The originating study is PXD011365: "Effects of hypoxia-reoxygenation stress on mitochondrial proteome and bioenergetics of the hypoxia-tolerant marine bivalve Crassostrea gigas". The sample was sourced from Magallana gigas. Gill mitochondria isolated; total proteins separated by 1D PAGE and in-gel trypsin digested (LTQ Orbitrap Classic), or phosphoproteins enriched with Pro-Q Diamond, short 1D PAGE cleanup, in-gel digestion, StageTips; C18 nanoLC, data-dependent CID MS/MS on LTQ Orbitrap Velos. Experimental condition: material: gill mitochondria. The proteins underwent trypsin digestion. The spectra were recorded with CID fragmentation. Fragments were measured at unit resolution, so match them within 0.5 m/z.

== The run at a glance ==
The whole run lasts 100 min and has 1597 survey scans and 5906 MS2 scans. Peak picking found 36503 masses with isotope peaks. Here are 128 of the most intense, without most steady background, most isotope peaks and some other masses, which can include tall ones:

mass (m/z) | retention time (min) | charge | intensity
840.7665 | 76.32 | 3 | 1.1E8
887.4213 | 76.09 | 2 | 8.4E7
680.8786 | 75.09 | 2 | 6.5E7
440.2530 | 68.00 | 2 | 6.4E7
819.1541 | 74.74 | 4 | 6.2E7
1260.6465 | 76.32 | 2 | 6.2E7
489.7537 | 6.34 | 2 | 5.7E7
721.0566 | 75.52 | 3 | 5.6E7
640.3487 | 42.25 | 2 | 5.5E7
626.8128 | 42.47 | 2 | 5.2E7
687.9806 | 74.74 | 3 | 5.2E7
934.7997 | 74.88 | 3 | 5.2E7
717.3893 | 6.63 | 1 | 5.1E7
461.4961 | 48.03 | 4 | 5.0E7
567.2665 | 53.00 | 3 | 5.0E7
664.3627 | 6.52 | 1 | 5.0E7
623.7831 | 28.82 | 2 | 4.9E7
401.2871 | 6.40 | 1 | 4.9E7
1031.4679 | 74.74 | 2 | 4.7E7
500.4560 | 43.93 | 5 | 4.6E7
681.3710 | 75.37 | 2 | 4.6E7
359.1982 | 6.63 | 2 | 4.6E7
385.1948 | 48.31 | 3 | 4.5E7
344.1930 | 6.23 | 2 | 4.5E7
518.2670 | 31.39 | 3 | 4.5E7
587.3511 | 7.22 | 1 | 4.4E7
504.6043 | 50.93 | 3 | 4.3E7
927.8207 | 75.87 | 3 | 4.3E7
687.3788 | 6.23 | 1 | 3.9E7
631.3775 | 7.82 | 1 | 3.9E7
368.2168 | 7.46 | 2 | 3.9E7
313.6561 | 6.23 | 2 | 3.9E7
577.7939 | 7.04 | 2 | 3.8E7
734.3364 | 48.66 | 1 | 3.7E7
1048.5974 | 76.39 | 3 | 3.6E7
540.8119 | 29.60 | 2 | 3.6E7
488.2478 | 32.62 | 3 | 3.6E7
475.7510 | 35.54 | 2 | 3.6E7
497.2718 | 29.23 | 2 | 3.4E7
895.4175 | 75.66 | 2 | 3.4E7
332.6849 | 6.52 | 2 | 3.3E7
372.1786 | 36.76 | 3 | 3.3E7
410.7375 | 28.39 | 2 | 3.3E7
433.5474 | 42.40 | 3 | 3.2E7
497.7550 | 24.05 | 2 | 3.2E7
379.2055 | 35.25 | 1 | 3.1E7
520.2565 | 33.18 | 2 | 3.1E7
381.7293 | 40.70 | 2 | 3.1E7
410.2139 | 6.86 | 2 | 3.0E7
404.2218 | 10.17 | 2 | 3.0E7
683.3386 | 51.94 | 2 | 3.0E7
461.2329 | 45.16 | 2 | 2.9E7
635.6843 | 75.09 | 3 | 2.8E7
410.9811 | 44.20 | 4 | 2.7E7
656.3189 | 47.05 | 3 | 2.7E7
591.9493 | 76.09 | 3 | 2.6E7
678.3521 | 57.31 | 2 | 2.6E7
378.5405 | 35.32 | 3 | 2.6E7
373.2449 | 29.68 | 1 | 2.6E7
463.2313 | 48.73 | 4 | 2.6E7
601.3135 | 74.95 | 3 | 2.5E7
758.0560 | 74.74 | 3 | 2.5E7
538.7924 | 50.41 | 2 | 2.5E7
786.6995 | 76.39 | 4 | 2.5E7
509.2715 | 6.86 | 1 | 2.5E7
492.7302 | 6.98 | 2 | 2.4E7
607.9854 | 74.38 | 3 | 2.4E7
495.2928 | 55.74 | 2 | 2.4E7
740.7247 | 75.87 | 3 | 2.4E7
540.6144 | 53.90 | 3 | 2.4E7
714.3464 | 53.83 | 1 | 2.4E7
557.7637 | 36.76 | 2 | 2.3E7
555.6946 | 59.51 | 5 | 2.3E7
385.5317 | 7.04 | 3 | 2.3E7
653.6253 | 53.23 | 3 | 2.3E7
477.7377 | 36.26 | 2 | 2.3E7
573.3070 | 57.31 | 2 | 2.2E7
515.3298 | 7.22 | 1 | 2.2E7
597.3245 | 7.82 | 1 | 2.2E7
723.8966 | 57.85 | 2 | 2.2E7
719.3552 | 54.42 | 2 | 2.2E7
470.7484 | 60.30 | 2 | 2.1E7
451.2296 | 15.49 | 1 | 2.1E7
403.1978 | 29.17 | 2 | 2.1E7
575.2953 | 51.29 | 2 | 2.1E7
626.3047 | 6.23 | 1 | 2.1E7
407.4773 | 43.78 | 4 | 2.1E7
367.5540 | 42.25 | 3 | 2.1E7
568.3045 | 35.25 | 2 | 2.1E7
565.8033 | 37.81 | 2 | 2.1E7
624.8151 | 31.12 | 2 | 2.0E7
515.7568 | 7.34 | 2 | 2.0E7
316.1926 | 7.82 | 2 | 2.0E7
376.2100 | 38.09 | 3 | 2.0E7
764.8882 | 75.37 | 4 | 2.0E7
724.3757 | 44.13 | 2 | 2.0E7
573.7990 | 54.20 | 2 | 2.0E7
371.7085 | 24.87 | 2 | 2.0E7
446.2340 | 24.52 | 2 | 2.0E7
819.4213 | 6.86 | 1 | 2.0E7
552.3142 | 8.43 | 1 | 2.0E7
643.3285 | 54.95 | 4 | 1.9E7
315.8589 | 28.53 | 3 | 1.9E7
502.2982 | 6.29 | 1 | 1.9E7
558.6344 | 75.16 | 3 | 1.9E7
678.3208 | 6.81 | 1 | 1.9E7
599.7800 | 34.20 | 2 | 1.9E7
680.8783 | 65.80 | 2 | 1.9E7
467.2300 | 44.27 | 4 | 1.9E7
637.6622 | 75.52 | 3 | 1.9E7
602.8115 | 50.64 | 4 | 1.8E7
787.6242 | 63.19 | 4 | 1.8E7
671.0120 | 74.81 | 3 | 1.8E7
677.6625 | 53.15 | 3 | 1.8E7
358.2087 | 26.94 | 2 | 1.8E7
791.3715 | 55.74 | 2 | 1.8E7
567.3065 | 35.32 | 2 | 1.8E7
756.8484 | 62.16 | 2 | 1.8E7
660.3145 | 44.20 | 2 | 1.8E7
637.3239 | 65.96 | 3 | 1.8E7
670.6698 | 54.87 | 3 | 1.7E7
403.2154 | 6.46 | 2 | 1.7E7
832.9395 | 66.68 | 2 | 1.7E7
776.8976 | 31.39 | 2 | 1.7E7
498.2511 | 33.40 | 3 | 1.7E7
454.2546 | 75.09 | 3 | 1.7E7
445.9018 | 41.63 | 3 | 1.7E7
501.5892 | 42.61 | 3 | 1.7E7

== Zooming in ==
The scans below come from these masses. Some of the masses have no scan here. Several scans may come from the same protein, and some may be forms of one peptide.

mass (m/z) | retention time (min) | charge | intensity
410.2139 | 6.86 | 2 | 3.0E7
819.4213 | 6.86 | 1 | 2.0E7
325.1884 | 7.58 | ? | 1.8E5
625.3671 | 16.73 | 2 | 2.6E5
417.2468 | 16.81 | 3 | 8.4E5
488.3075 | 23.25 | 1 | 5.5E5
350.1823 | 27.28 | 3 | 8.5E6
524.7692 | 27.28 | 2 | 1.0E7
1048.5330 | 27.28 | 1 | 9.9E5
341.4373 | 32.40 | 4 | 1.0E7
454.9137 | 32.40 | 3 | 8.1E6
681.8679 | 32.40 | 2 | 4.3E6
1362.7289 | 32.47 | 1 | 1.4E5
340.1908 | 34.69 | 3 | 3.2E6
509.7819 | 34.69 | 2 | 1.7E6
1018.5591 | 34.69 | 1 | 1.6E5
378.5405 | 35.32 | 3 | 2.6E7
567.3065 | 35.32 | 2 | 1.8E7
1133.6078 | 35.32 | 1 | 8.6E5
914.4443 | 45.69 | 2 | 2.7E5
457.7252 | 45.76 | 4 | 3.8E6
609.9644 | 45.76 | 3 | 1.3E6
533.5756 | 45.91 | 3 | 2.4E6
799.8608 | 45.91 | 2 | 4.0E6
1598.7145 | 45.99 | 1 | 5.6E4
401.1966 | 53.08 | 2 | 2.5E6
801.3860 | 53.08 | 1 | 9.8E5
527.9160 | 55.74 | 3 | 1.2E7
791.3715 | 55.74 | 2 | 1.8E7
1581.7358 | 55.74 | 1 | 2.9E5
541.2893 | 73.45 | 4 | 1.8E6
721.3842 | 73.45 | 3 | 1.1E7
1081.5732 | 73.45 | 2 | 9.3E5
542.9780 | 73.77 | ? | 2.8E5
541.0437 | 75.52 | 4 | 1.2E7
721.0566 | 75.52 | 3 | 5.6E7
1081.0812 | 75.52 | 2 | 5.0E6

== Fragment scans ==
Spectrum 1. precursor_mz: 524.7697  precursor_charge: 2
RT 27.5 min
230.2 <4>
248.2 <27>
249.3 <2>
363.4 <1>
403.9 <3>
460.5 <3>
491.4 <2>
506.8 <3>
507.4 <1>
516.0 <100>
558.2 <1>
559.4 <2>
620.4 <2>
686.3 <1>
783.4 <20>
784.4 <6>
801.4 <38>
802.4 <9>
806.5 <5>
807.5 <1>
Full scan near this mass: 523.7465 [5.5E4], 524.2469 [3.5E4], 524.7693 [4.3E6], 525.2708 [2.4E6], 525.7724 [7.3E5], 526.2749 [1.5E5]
Fragment annotation: y2 +TK (248.2); y4 +KD (491.4); y5 +E (620.4); y6 +W (806.5); y6(2+) (403.9); y7(2+) +L (460.5); b5 (686.3); b6 +D (801.4); y2-H2O (230.2); b6-H2O (783.4); p-H2O(2+) (516.0); b6 isotope (802.4); y6 isotope (807.5)
Likeliest peptide: ELWEKDTK
Probability correct: 0.99

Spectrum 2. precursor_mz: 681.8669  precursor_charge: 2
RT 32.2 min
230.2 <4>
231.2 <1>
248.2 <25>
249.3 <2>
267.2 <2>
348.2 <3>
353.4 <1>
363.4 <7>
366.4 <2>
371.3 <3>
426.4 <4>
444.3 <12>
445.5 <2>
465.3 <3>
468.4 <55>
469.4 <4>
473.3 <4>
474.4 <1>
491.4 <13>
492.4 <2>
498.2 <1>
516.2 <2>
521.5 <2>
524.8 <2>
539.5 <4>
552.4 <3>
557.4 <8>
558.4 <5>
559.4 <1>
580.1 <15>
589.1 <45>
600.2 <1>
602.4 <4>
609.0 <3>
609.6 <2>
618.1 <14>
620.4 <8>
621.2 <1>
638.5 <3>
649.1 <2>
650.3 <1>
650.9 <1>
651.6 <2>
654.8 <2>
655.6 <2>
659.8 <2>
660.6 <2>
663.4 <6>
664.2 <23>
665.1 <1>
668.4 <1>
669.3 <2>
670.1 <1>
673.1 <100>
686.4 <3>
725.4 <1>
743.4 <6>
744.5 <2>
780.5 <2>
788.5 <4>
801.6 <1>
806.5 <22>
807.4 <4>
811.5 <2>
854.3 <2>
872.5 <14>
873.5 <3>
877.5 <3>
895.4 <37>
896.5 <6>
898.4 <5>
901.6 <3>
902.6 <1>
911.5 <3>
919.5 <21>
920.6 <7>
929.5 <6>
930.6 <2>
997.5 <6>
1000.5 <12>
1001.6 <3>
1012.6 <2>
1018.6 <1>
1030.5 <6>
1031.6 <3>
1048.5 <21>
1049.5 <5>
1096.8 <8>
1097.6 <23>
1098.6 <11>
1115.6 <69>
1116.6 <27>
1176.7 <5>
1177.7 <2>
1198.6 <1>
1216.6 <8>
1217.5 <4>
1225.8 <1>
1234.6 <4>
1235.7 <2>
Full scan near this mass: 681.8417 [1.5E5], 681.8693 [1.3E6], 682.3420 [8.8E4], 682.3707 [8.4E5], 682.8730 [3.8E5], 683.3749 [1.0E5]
Against scan 1, this peptide measures about 314.19 Da heavier. Shared peaks include that scan's y2, y4, y5 and y6. Shifted by that mass: that scan's b5 to 1000.5 (b8 here), b6 to 1115.6 (b9 here).
Fragment annotation: y2 +TK (248.2); y4 +KD (491.4); y5 +E (620.4); y6 +W (806.5); y7 +L (919.5); y8 +E (1048.5); y8(2+) (524.8); y9 +K (1176.7); y9(2+) (589.1); y10(2+) +V (638.5); b4 (444.3); b5 +L (557.4); b6 +W (743.4); b7 +E (872.5); b8 +K (1000.5); b9 +D (1115.6); b10 +T (1216.6); y2-H2O (230.2); y4-H2O (473.3); y5-H2O (602.4); y6-H2O (788.5); y8-H2O (1030.5); y9-H2O(2+) (580.1); b4-H2O (426.4); b5-H2O (539.5); b9-H2O (1097.6); p-H2O(2+) (673.1); b4 isotope (445.5); y4 isotope (492.4); y5 isotope (621.2); b6 isotope (744.5); y6 isotope (807.4); b7 isotope (873.5); y7 isotope (920.6); b8 isotope (1001.6); y8 isotope (1049.5); b9 isotope (1116.6); y9 isotope (1177.7); b10 isotope (1217.5)
Likeliest peptide: SVKELWEKDTK
Probability correct: 0.99

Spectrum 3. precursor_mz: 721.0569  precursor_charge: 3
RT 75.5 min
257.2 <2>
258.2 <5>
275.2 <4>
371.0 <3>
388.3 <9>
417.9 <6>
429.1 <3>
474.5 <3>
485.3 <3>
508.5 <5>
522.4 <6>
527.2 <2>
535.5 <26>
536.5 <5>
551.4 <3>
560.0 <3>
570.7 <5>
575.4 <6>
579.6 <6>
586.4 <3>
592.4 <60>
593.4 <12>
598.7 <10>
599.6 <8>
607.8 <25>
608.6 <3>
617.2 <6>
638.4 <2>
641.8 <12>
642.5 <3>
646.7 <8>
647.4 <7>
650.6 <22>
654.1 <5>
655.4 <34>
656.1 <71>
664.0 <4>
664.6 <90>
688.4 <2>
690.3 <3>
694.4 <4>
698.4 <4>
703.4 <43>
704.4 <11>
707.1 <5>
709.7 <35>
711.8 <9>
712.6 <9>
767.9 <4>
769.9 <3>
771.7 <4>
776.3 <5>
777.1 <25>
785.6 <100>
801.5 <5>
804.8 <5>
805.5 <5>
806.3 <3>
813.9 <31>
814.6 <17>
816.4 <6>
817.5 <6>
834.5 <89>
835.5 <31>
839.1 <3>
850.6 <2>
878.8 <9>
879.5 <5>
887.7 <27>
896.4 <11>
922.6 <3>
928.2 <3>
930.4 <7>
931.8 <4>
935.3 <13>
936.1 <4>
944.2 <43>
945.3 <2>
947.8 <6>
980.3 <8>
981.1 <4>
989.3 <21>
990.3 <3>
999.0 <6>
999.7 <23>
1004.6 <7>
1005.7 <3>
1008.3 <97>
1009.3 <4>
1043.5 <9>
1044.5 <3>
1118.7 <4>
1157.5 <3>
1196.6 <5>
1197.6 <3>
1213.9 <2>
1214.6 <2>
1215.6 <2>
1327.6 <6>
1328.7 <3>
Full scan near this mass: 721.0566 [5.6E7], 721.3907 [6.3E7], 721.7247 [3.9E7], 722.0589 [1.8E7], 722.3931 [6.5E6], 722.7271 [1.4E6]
Fragment annotation: y2 +QK (275.2); y3 +L (388.3); y4 +F (535.5); y5 +G (592.4); y7 +LE (834.5); y9 +GI (1004.6); y10 +N (1118.7); y15(2+) (839.1); y16(2+) +N (896.4); y17(2+) +A (931.8); y18(2+) +D (989.3); b5 (485.3); b6 +T (586.4); b8 +SK (801.5); b9 +E (930.4); b10 +L (1043.5); b10(2+) (522.4); b11 +N (1157.5); b12 +G (1214.6); b12(2+) (607.8); b13 +I (1327.6); b13(2+) (664.6); b15(2+) +LE (785.6); b16(2+) +G (813.9); b17(2+) +F (887.7); b18(2+) +L (944.2); b19(2+) +Q (1008.3); y6-H2O (703.4); b12-H2O(2+) (598.7); b14-H2O(2+) (711.8); b18-H2O(2+) (935.3); b7-H2O or b13-H2O(2+) (655.4); y4 isotope (536.5); y5 isotope (593.4); y6-H2O isotope (704.4); y7 isotope (835.5); y9 isotope (1005.7); b10 isotope (1044.5); b12 isotope (1215.6); b13 isotope (1328.7)
Likeliest peptide: ALDANTSKELNGILEGFLQK
Probability correct: 0.99

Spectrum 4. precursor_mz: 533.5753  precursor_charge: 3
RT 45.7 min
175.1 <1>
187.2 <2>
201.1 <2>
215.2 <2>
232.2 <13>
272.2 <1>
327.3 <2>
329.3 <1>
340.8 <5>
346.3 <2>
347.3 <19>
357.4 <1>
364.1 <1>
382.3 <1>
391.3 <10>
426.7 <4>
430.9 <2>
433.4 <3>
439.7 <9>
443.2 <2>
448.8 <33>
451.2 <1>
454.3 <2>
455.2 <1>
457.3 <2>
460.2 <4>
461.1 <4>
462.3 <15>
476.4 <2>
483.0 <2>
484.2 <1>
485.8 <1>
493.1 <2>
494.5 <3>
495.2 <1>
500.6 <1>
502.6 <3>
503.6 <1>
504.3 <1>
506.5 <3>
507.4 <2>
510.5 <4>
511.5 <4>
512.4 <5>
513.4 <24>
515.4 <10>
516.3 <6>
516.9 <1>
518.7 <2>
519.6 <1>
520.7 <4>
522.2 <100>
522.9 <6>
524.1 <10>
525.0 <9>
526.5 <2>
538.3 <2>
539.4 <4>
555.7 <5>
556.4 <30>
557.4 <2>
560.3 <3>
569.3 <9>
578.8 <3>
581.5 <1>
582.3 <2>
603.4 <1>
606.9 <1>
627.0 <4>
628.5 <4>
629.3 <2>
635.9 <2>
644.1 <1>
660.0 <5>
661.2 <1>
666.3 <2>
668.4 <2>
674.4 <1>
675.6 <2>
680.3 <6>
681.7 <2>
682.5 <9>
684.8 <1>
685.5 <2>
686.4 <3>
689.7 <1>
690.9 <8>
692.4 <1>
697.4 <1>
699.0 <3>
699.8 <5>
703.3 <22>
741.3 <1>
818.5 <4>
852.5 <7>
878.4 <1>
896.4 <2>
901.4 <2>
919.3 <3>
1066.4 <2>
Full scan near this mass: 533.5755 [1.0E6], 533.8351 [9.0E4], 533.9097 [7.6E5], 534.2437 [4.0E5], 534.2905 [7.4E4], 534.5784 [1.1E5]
Fragment annotation: y2 +GR (232.2); y3 +N[+0.9840] (347.3); y4 +D (462.3); y6 +M[+15.9949]A (680.3); y7(2+) +T (391.3); y8 +D (896.4); y8(2+) (448.8); y9(2+) +F (522.2); y10(2+) +L (578.8); y12(2+) +QN (699.8); b4 (443.2); b5 +L (556.4); b6 +F (703.3); b7 +D (818.5); b8 +T (919.3); b8(2+) (460.2); b10(2+) +M[+15.9949]A (569.3); y2-NH3 (215.2); y8-H2O(2+) (439.7); y9-H2O(2+) (513.4); b5-H2O (538.3); b5-NH3 (539.4); b6-H2O (685.5); b6-NH3 (686.4); b5 isotope (557.4)
Likeliest peptide: VTQNLFDTM[+15.9949]ADN[+0.9840]GR
Probability correct: 0.99

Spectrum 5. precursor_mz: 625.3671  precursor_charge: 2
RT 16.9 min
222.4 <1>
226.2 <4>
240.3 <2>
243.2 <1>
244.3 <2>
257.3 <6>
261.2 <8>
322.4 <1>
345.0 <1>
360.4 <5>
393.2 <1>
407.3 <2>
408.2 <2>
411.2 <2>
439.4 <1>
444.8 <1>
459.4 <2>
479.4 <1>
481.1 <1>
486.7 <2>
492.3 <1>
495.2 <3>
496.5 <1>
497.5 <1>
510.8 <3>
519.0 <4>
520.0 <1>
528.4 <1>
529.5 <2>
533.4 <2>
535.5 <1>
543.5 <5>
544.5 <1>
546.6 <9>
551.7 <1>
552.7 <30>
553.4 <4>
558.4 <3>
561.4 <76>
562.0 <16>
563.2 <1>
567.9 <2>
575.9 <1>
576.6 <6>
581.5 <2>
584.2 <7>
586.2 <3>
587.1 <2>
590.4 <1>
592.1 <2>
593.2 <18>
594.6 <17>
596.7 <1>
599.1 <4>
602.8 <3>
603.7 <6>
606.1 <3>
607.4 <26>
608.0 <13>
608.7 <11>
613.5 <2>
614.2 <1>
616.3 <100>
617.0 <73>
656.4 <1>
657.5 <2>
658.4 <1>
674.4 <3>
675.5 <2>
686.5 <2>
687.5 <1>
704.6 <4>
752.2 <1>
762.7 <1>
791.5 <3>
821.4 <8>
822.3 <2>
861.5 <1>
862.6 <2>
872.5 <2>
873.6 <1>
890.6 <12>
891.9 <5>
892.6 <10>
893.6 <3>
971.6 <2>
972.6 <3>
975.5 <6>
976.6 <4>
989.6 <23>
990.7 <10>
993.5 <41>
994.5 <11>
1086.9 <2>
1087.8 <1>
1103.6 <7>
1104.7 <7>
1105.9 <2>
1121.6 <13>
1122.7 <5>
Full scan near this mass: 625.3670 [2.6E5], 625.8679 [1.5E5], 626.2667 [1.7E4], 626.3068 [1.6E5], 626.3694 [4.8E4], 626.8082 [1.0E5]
Fragment annotation: y2 +NK (261.2); y3 +V (360.4); y4 +V (459.4); y5 +S (546.6); y6 +Q (674.4); y7 +F (821.4); y8 +A (892.6); y9 +T (993.5); y10 +K (1121.6); y10(2+) (561.4); b2 +KK (257.3); b5 +TAF (576.6); b6 +Q (704.6); b7 +S (791.5); b8 +V (890.6); b9 +V (989.6); y9-H2O (975.5); y10-NH3 (1104.7); b5-H2O (558.4); b8-H2O (872.5); b9-H2O (971.6); b9-NH3 (972.6); b10(2+) or y10-H2O(2+) (552.7); p-H2O(2+) (616.3); y7 isotope (822.3); y8 isotope (893.6); b9 isotope (990.7); y9 isotope (994.5); y10-NH3 isotope (1105.9); y10 isotope (1122.7)
Likeliest peptide: KKTAFQSVVNK
Probability correct: 0.99

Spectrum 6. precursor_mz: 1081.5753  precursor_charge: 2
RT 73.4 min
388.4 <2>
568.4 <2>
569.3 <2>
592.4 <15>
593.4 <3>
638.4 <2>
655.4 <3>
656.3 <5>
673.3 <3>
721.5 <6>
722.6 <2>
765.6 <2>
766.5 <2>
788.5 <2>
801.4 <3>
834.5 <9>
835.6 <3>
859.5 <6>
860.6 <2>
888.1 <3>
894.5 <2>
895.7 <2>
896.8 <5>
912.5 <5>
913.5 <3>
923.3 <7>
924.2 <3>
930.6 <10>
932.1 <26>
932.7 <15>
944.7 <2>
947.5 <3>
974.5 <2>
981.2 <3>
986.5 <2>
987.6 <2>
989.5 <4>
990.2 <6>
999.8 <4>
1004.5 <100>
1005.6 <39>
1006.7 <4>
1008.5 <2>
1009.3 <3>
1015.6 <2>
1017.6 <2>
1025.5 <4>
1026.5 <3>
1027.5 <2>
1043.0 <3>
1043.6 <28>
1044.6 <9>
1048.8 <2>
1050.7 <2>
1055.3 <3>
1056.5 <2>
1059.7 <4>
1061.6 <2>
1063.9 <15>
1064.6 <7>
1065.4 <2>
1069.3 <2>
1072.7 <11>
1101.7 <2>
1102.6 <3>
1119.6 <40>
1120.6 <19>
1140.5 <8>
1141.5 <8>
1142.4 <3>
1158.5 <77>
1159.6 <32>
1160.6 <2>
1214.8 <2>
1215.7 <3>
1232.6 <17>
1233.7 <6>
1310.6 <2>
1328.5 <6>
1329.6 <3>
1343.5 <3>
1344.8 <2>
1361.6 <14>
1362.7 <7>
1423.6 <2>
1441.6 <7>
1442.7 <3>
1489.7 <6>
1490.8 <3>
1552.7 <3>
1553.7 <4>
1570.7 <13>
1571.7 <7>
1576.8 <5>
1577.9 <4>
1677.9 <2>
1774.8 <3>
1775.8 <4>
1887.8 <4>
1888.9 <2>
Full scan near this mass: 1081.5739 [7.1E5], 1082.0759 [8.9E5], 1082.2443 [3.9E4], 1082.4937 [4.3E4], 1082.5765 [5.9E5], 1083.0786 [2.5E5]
Compared with scan 3, the neutral mass is about 0.99 Da heavier. Shared peaks include scan 3's b8, b10, y3, y5, y7, y9, y17(2+) and y18(2+).
Fragment annotation: y3 +LQK (388.4); y5 +GF (592.4); y6 +E (721.5); y7 +L (834.5); y8 +I (947.5); y9 +G (1004.5); y10 +N[+0.9840] (1119.6); y11 +L (1232.6); y12 +E (1361.6); y13 +K (1489.7); y14 +S (1576.8); y15 +T (1677.9); y17(2+) +AN (932.1); y18(2+) +D (989.5); b7 (673.3); b8 +K (801.4); b10 +EL (1043.6); b11 +N[+0.9840] (1158.5); b13 +GI (1328.5); b14 +L (1441.6); b15 +E (1570.7); b18 +GFL (1887.8); y10-NH3 (1102.6); b6-H2O (568.4); b6-NH3 (569.3); b7-H2O (655.4); b7-NH3 (656.3); b9-H2O (912.5); b10-H2O (1025.5); b11-H2O (1140.5); b13-H2O (1310.6); b15-H2O (1552.7); b15-NH3 (1553.7); b9 or y8-NH3 (930.6); p-H2O(2+) (1072.7); y5 isotope (593.4); y6 isotope (722.6); y7 isotope (835.6); y9 isotope (1005.6); b10 isotope (1044.6); y10 isotope (1120.6); b11 isotope (1159.6); y11 isotope (1233.7); b13 isotope (1329.6); y12 isotope (1362.7); b14 isotope (1442.7); y13 isotope (1490.8); b15 isotope (1571.7); y14 isotope (1577.9); b18 isotope (1888.9)
Likeliest peptide: ALDANTSKELN[+0.9840]GILEGFLQK
Probability correct: 0.99

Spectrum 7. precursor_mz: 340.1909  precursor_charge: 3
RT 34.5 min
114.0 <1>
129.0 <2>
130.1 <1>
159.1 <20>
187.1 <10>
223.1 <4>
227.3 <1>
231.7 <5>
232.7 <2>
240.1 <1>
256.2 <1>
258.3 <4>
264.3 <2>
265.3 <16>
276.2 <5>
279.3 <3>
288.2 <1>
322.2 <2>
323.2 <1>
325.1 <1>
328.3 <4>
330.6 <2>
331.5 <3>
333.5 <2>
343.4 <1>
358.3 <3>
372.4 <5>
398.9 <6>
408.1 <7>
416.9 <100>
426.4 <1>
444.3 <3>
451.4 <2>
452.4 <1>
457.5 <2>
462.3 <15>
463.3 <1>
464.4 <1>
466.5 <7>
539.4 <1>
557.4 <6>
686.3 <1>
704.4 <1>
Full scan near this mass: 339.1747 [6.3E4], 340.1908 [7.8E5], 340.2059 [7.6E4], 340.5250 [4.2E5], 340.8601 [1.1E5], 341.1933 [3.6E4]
Compared with scan 2, the neutral mass is about 344.17 Da lighter. The peaks in common include that scan's b5. Shifted by that mass, divided by the ion's charge: scan 2's y5 to 276.2 (y2 here), y6 to 462.3 (y3 here), y8 to 704.4 (y5 here), y9(2+) to 416.9 (y6(2+) here), y10(2+) to 466.5 (y7(2+) here).
Fragment annotation: y2 +EK (276.2); y3 +W (462.3); y3(2+) (231.7); y5 +EL (704.4); y6(2+) +K (416.9); y7(2+) +V (466.5); b2 +SV (187.1); b5 +KEL (557.4); b6(2+) +W (372.4); immonium W (159.1); y3 isotope (463.3)
Likeliest peptide: SVKELWEK
Probability correct: 0.99

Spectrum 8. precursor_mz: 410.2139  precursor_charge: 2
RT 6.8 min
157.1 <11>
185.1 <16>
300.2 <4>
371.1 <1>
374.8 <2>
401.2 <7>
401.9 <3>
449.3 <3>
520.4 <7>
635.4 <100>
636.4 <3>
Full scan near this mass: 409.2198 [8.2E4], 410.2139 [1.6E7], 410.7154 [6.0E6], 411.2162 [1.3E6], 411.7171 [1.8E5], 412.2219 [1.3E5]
Fragment annotation: y4 (449.3); y5 +A (520.4); y6 +D (635.4); y7(2+) +L (374.8); b2 +AL (185.1); b3 +D (300.2); b4 +A (371.1); a2 (157.1); p-H2O(2+) (401.2); y6 isotope (636.4)
Likeliest peptide: ALDANTSK
Probability correct: 0.99

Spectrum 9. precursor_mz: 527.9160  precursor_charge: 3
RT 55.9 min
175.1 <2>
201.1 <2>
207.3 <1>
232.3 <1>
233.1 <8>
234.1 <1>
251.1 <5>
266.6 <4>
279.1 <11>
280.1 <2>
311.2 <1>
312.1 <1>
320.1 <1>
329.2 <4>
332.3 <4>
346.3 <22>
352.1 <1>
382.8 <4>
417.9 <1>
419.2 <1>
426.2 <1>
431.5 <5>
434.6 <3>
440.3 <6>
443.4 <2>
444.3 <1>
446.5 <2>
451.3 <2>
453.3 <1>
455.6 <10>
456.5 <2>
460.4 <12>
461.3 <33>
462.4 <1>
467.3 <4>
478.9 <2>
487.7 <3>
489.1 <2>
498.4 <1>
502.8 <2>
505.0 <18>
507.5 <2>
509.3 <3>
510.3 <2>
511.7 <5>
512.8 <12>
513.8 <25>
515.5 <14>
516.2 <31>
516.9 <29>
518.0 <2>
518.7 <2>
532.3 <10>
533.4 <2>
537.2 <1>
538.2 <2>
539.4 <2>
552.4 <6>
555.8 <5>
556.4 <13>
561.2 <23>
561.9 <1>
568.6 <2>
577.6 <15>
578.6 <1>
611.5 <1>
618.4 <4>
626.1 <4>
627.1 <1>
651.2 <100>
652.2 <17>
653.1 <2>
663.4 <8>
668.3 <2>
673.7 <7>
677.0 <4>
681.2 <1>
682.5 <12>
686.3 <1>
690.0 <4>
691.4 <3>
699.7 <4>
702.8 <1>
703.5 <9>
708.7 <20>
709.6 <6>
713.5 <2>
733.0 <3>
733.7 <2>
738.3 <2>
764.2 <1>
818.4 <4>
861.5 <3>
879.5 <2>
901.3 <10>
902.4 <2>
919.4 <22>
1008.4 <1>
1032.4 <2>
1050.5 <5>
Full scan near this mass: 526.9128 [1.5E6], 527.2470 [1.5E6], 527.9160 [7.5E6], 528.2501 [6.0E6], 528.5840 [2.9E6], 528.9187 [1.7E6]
Compared with scan 4, this peptide measures about 16.98 Da lighter. Recurring here: that scan's b5, b6, b7 and b8(2+). Moved by the same mass, divided by the ion's charge: that scan's y6 to 663.4, y7(2+) to 382.8, y8(2+) to 440.3, y9(2+) to 513.8, y12(2+) to 691.4.
Fragment annotation: y3 +NGR (346.3); y4 +D (461.3); y5 +A (532.3); y6 +M (663.4); y6(2+) (332.3); y7(2+) +T (382.8); y8(2+) +D (440.3); y9(2+) +F (513.8); y12(2+) +QNL (691.4); b5 (556.4); b6 +F (703.5); b7 +D (818.4); b8(2+) +T (460.4); b9 +M (1050.5); y9-H2O(2+) (505.0); y12-H2O(2+) (682.5); b9-H2O(2+) (516.9); b10(2+) or y10-H2O(2+) (561.2); y4 isotope (462.4); y5 isotope (533.4)
Likeliest peptide: VTQNLFDTMADNGR
Probability correct: 0.99

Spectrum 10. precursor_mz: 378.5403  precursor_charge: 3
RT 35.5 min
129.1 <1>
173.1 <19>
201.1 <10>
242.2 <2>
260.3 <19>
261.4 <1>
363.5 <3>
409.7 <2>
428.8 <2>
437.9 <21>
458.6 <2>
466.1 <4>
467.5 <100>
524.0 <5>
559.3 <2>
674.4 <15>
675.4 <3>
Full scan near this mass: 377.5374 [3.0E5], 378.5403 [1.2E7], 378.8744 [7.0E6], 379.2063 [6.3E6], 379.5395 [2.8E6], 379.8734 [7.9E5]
Fragment annotation: y2 +LK (260.3); y8(2+) (467.5); y9(2+) +L (524.0); b2 +SL (201.1); b8(2+) (437.9); a2 (173.1)
Likeliest peptide: SLDSVEKDLK
Probability correct: 0.90

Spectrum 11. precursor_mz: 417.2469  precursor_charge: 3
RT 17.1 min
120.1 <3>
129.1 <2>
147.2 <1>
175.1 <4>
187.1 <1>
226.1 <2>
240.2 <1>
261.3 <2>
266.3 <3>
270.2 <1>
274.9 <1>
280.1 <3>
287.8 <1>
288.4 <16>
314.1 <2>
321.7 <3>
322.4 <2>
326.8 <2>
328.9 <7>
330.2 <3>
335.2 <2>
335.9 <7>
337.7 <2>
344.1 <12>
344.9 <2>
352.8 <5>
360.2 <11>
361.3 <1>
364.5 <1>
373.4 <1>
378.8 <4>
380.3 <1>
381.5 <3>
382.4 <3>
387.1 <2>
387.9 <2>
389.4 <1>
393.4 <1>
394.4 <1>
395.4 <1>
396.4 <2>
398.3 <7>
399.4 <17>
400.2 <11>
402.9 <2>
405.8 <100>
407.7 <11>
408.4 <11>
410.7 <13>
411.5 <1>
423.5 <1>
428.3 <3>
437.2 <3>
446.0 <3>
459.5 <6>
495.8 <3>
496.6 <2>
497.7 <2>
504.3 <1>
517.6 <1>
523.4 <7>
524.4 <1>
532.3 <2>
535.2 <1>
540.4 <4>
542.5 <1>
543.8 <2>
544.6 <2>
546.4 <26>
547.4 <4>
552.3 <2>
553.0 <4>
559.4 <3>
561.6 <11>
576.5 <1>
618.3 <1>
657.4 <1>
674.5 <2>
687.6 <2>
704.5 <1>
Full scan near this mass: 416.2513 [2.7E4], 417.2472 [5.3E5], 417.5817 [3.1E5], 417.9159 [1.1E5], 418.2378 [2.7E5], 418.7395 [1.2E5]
Same neutral mass as scan 5, in a different charge state and at about the same time. The peaks in common include scan 5's y2, y3, y4, y5, y6 and y10(2+).
Fragment annotation: y2 +NK (261.3); y3 +V (360.2); y4 +V (459.5); y5 +S (546.4); y6 +Q (674.5); y10(2+) (561.6); b6(2+) (352.8); b7(2+) +S (396.4); b8(2+) +V (446.0); a3 (330.2); b6-H2O(2+) or b6-NH3(2+) (344.1); immonium F (120.1); y3 isotope (361.3); y5 isotope (547.4)
Likeliest peptide: KKTAFQSVVNK
Probability correct: 0.99

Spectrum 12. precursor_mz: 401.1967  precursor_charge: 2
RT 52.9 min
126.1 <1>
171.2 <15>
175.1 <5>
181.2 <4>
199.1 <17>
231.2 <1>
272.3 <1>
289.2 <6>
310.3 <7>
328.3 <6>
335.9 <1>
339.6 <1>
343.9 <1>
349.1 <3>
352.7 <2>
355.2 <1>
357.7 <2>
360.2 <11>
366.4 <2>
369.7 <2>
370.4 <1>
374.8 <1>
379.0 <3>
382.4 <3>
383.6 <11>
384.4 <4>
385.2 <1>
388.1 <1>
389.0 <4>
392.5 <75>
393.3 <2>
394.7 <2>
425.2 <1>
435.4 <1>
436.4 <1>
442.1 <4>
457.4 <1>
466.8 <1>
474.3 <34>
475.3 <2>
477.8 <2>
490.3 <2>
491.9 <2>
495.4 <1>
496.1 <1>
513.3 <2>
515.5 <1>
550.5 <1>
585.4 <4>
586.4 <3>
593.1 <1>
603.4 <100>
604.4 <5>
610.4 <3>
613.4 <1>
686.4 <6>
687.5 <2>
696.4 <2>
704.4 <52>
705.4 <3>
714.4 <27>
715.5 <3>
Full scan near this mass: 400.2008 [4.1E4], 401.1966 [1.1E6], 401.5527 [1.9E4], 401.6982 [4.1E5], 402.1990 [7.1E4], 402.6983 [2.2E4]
Fragment annotation: y1 +R (175.1); y2 +N (289.2); y3 +A (360.2); y4 +N (474.3); y5 +E (603.4); y6 +T (704.4); b2 +PT (199.1); b3 +E (328.3); b4 +N (442.1); b5 +A (513.3); y5-H2O (585.4); y6-H2O (686.4); b2-H2O (181.2); b3-H2O (310.3); b6-NH3 (610.4); a2 (171.2); p-H2O(2+) (392.5); y4 isotope (475.3); y5 isotope (604.4); y6-H2O isotope (687.5); y6 isotope (705.4)
Likeliest peptide: PTENANR
Probability correct: 0.99

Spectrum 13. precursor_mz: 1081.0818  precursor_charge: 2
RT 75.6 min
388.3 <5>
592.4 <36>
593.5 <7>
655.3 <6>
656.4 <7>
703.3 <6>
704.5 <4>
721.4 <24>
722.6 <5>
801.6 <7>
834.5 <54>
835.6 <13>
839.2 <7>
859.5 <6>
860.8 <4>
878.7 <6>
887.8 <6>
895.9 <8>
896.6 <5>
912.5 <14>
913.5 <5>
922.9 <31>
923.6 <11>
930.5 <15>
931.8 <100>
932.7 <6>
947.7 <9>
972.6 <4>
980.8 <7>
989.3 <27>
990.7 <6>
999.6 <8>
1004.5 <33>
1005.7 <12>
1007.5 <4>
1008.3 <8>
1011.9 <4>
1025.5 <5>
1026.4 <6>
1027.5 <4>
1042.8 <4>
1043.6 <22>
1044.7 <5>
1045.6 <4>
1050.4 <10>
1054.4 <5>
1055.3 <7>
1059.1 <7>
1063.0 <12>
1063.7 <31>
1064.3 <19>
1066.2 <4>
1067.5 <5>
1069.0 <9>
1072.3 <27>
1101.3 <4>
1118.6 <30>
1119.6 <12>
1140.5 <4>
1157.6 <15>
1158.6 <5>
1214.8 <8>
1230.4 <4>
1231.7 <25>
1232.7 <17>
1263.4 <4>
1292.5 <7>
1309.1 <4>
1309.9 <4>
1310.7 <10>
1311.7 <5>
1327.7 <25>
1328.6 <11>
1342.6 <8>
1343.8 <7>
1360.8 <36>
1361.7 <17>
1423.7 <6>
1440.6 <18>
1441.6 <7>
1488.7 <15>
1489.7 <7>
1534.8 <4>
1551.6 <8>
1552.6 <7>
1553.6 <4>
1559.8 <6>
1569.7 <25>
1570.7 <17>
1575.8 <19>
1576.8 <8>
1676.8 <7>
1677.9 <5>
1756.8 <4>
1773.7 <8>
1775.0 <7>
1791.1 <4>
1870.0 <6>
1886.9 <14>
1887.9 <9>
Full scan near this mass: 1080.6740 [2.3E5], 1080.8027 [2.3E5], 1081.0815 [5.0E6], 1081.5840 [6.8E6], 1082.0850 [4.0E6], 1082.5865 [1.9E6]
The same neutral mass as scan 3, at another charge and at about the same time. The peaks in common include that scan's y3, y5, y7, y9, y10, y15(2+), y17(2+) and y18(2+).
Fragment annotation: y3 +LQK (388.3); y5 +GF (592.4); y6 +E (721.4); y7 +L (834.5); y8 +I (947.7); y9 +G (1004.5); y10 +N (1118.6); y11 +L (1231.7); y12 +E (1360.8); y13 +K (1488.7); y14 +S (1575.8); y15 +T (1676.8); y15(2+) (839.2); y16 +N (1791.1); y17(2+) +A (931.8); y18(2+) +D (989.3); b10 (1043.6); b11 +N (1157.6); b13 +GI (1327.7); b14 +L (1440.6); b15 +E (1569.7); b17 +GF (1773.7); b18 +L (1886.9); y12-H2O (1342.6); b7-H2O (655.3); b7-NH3 (656.4); b9-H2O (912.5); b10-H2O (1025.5); b10-NH3 (1026.4); b11-NH3 (1140.5); b13-NH3 (1310.7); b14-NH3 (1423.7); b17-NH3 (1756.8); b18-NH3 (1870.0); b9 or y8-NH3 (930.5); b12 or y11-NH3 (1214.8); p-H2O(2+) (1072.3); y5 isotope (593.5); y6 isotope (722.6); y7 isotope (835.6); y9 isotope (1005.7); b10-NH3 isotope (1027.5); b10 isotope (1044.7); y10 isotope (1119.6); b11 isotope (1158.6); y11 isotope (1232.7); b13-NH3 isotope (1311.7); b13 isotope (1328.6); y12 isotope (1361.7); b14 isotope (1441.6); y13 isotope (1489.7); b15 isotope (1570.7); y14 isotope (1576.8); y15 isotope (1677.9); b18 isotope (1887.9)
Likeliest peptide: ALDANTSKELNGILEGFLQK
Probability correct: 0.99

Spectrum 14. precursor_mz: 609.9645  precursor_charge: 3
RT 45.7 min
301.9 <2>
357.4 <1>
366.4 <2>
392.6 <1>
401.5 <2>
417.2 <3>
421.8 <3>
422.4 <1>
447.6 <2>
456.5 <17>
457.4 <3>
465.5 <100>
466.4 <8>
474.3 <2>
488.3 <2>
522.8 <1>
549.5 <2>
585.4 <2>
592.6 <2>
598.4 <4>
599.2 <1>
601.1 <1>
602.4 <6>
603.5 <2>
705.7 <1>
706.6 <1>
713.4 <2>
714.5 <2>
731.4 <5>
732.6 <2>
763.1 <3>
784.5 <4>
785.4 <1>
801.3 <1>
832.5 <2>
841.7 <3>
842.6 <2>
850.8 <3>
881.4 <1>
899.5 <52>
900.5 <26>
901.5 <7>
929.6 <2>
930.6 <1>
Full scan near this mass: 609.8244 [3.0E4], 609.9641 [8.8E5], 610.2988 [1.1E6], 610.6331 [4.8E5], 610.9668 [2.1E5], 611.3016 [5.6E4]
Fragment annotation: y5 (602.4); y5(2+) (301.9); y6 +E (731.4); y8 +PT (929.6); y8(2+) (465.5); y13(2+) (763.1); b6 (784.5); b7 +D (899.5); y6-NH3 (714.5); y8-H2O(2+) (456.5); y5 isotope (603.5); y6 isotope (732.6); b6 isotope (785.4); b7 isotope (900.5); y8 isotope (930.6)
Likeliest peptide: FRDFFADPTENANRK
Probability correct: 0.99

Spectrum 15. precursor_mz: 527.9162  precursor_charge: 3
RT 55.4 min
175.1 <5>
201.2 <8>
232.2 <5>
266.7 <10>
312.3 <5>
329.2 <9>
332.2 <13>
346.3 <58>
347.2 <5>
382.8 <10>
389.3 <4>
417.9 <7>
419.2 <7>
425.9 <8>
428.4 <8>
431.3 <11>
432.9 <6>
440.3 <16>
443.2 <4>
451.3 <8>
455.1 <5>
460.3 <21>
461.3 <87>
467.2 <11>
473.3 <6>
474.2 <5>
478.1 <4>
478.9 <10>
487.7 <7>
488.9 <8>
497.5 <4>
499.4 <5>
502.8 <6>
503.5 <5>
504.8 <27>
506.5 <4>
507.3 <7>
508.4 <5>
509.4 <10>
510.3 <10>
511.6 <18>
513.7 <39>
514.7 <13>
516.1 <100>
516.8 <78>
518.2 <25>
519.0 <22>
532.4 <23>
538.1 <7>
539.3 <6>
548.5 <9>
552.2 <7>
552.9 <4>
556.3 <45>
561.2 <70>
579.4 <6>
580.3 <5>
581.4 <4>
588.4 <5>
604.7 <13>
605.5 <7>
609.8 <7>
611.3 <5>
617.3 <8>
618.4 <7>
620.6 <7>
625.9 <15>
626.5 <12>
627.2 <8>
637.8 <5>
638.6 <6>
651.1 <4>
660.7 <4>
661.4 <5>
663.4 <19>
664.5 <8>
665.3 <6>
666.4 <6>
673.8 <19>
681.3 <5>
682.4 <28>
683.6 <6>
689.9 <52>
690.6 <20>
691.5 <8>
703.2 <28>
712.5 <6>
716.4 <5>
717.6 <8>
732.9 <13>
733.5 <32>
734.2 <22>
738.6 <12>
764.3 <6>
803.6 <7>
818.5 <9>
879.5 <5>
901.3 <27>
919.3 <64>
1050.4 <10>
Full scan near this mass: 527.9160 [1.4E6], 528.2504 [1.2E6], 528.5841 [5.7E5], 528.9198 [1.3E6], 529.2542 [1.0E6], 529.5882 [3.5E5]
Same precursor as scan 9. Shared peaks include that scan's y3, y4, y5, y6, y6(2+), y7(2+), y8(2+) and y9(2+).
Fragment annotation: y2 +GR (232.2); y3 +N (346.3); y4 +D (461.3); y5 +A (532.4); y5(2+) (266.7); y6 +M (663.4); y6(2+) (332.2); y7 +T (764.3); y7(2+) (382.8); y8 +D (879.5); y8(2+) (440.3); y9(2+) +F (513.7); y11(2+) +NL (627.2); b2 +VT (201.2); b3 +Q (329.2); b5 +NL (556.3); b7 +FD (818.5); b8 +T (919.3); b8(2+) (460.3); b9 +M (1050.4); b10(2+) +A (561.2); b3-NH3 (312.3); y6 isotope (664.5)
Likeliest peptide: VTQNLFDTMADNGR
Probability correct: 0.99

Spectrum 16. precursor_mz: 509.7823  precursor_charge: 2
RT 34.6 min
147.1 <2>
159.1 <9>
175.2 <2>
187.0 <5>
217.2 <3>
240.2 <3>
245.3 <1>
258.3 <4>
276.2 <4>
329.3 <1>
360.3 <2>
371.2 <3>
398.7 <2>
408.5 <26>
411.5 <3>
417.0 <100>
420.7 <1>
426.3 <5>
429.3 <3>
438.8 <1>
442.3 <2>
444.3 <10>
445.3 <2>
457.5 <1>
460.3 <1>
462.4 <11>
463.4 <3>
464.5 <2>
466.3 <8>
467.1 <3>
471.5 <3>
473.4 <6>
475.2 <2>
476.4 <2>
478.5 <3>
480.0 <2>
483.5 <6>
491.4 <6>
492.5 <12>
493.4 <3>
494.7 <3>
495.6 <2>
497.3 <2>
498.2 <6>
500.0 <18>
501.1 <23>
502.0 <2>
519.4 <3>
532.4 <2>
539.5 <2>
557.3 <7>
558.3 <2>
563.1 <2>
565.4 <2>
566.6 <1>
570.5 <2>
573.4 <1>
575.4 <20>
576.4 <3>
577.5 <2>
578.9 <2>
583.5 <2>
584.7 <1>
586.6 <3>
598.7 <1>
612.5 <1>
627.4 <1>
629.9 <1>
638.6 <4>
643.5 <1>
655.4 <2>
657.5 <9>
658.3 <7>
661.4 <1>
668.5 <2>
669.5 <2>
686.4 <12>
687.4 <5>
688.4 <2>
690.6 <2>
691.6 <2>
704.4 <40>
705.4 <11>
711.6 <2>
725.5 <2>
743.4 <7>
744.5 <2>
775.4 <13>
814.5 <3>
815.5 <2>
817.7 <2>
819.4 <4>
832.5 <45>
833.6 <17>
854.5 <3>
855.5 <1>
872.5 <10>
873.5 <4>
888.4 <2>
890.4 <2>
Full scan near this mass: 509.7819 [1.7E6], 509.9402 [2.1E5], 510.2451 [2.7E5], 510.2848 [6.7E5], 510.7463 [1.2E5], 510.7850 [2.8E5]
The same neutral mass as scan 7, in a different charge state and at about the same time. The peaks in common include scan 7's y2, y3, y5, y6(2+) and y7(2+).
Fragment annotation: y2 +EK (276.2); y3 +W (462.4); y4 +L (575.4); y5 +E (704.4); y6 +K (832.5); y6(2+) (417.0); y7(2+) +V (466.3); b4 (444.3); b6 +LW (743.4); b7 +E (872.5); y5-H2O (686.4); y6-H2O (814.5); b4-H2O (426.3); b7-H2O (854.5); p-H2O(2+) (501.1); b4 isotope (445.3); y3 isotope (463.4); y4 isotope (576.4); y5 isotope (705.4); b6 isotope (744.5); y6-H2O isotope (815.5); y6 isotope (833.6); b7 isotope (873.5)
Likeliest peptide: SVKELWEK
Probability correct: 0.99

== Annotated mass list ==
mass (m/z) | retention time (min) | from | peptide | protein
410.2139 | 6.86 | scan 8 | ALDANTSK | Oligomycin sensitivity conferral protein (A0A8W8J504)
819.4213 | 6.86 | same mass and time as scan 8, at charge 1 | ALDANTSK | Oligomycin sensitivity conferral protein (A0A8W8J504)
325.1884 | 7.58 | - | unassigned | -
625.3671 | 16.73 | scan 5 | KKTAFQSVVNK | Oligomycin sensitivity conferral protein (A0A8W8J504)
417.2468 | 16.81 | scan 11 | KKTAFQSVVNK | Oligomycin sensitivity conferral protein (A0A8W8J504)
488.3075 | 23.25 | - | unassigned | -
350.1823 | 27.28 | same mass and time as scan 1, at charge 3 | ELWEKDTK | Oligomycin sensitivity conferral protein (A0A8W8J504)
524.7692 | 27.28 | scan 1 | ELWEKDTK | Oligomycin sensitivity conferral protein (A0A8W8J504)
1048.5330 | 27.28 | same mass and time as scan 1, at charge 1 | ELWEKDTK | Oligomycin sensitivity conferral protein (A0A8W8J504)
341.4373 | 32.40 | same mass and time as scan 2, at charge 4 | SVKELWEKDTK | Oligomycin sensitivity conferral protein (A0A8W8J504)
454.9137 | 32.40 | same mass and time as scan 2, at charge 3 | SVKELWEKDTK | Oligomycin sensitivity conferral protein (A0A8W8J504)
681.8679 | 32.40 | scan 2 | SVKELWEKDTK | Oligomycin sensitivity conferral protein (A0A8W8J504)
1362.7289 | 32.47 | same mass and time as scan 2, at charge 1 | SVKELWEKDTK | Oligomycin sensitivity conferral protein (A0A8W8J504)
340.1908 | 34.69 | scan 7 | SVKELWEK | Oligomycin sensitivity conferral protein (A0A8W8J504)
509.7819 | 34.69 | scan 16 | SVKELWEK | Oligomycin sensitivity conferral protein (A0A8W8J504)
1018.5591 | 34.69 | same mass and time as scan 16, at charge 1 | SVKELWEK | Oligomycin sensitivity conferral protein (A0A8W8J504)
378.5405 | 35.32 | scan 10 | SLDSVEKDLK | Oligomycin sensitivity conferral protein (A0A8W8J504)
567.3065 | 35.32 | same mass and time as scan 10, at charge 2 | SLDSVEKDLK | Oligomycin sensitivity conferral protein (A0A8W8J504)
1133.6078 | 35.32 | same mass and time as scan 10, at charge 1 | SLDSVEKDLK | Oligomycin sensitivity conferral protein (A0A8W8J504)
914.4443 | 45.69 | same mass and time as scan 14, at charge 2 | FRDFFADPTENANRK | Oligomycin sensitivity conferral protein (A0A8W8J504)
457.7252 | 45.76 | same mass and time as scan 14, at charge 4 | FRDFFADPTENANRK | Oligomycin sensitivity conferral protein (A0A8W8J504)
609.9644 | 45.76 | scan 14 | FRDFFADPTENANRK | Oligomycin sensitivity conferral protein (A0A8W8J504)
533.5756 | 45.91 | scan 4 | VTQNLFDTM[+15.9949]ADN[+0.9840]GR | Oligomycin sensitivity conferral protein (A0A8W8J504)
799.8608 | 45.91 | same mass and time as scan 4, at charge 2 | VTQNLFDTM[+15.9949]ADN[+0.9840]GR | Oligomycin sensitivity conferral protein (A0A8W8J504)
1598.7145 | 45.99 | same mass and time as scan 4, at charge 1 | VTQNLFDTM[+15.9949]ADN[+0.9840]GR | Oligomycin sensitivity conferral protein (A0A8W8J504)
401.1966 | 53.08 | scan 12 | PTENANR | Oligomycin sensitivity conferral protein (A0A8W8J504)
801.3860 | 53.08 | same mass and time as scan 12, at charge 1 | PTENANR | Oligomycin sensitivity conferral protein (A0A8W8J504)
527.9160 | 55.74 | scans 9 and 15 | VTQNLFDTMADNGR | Oligomycin sensitivity conferral protein (A0A8W8J504)
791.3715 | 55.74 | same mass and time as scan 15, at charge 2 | VTQNLFDTMADNGR | Oligomycin sensitivity conferral protein (A0A8W8J504)
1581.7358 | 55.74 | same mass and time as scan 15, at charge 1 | VTQNLFDTMADNGR | Oligomycin sensitivity conferral protein (A0A8W8J504)
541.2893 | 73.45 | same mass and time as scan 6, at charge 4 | ALDANTSKELN[+0.9840]GILEGFLQK | Oligomycin sensitivity conferral protein (A0A8W8J504)
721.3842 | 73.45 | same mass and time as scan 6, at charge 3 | ALDANTSKELN[+0.9840]GILEGFLQK | Oligomycin sensitivity conferral protein (A0A8W8J504)
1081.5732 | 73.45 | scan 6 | ALDANTSKELN[+0.9840]GILEGFLQK | Oligomycin sensitivity conferral protein (A0A8W8J504)
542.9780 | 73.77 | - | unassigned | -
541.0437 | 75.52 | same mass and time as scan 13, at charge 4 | ALDANTSKELNGILEGFLQK | Oligomycin sensitivity conferral protein (A0A8W8J504)
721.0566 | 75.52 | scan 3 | ALDANTSKELNGILEGFLQK | Oligomycin sensitivity conferral protein (A0A8W8J504)
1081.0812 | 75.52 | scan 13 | ALDANTSKELNGILEGFLQK | Oligomycin sensitivity conferral protein (A0A8W8J504)

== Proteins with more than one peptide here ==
- Scans 1, 2, 3, 4, 5, 6, 7, 8, 9, 10, 11, 12, 13, 14, 15 and 16: 10 peptides of Oligomycin sensitivity conferral protein (A0A8W8J504, Magallana gigas). These scans cover residues 49-94, 100-113 and 144-163 of its 210 residues.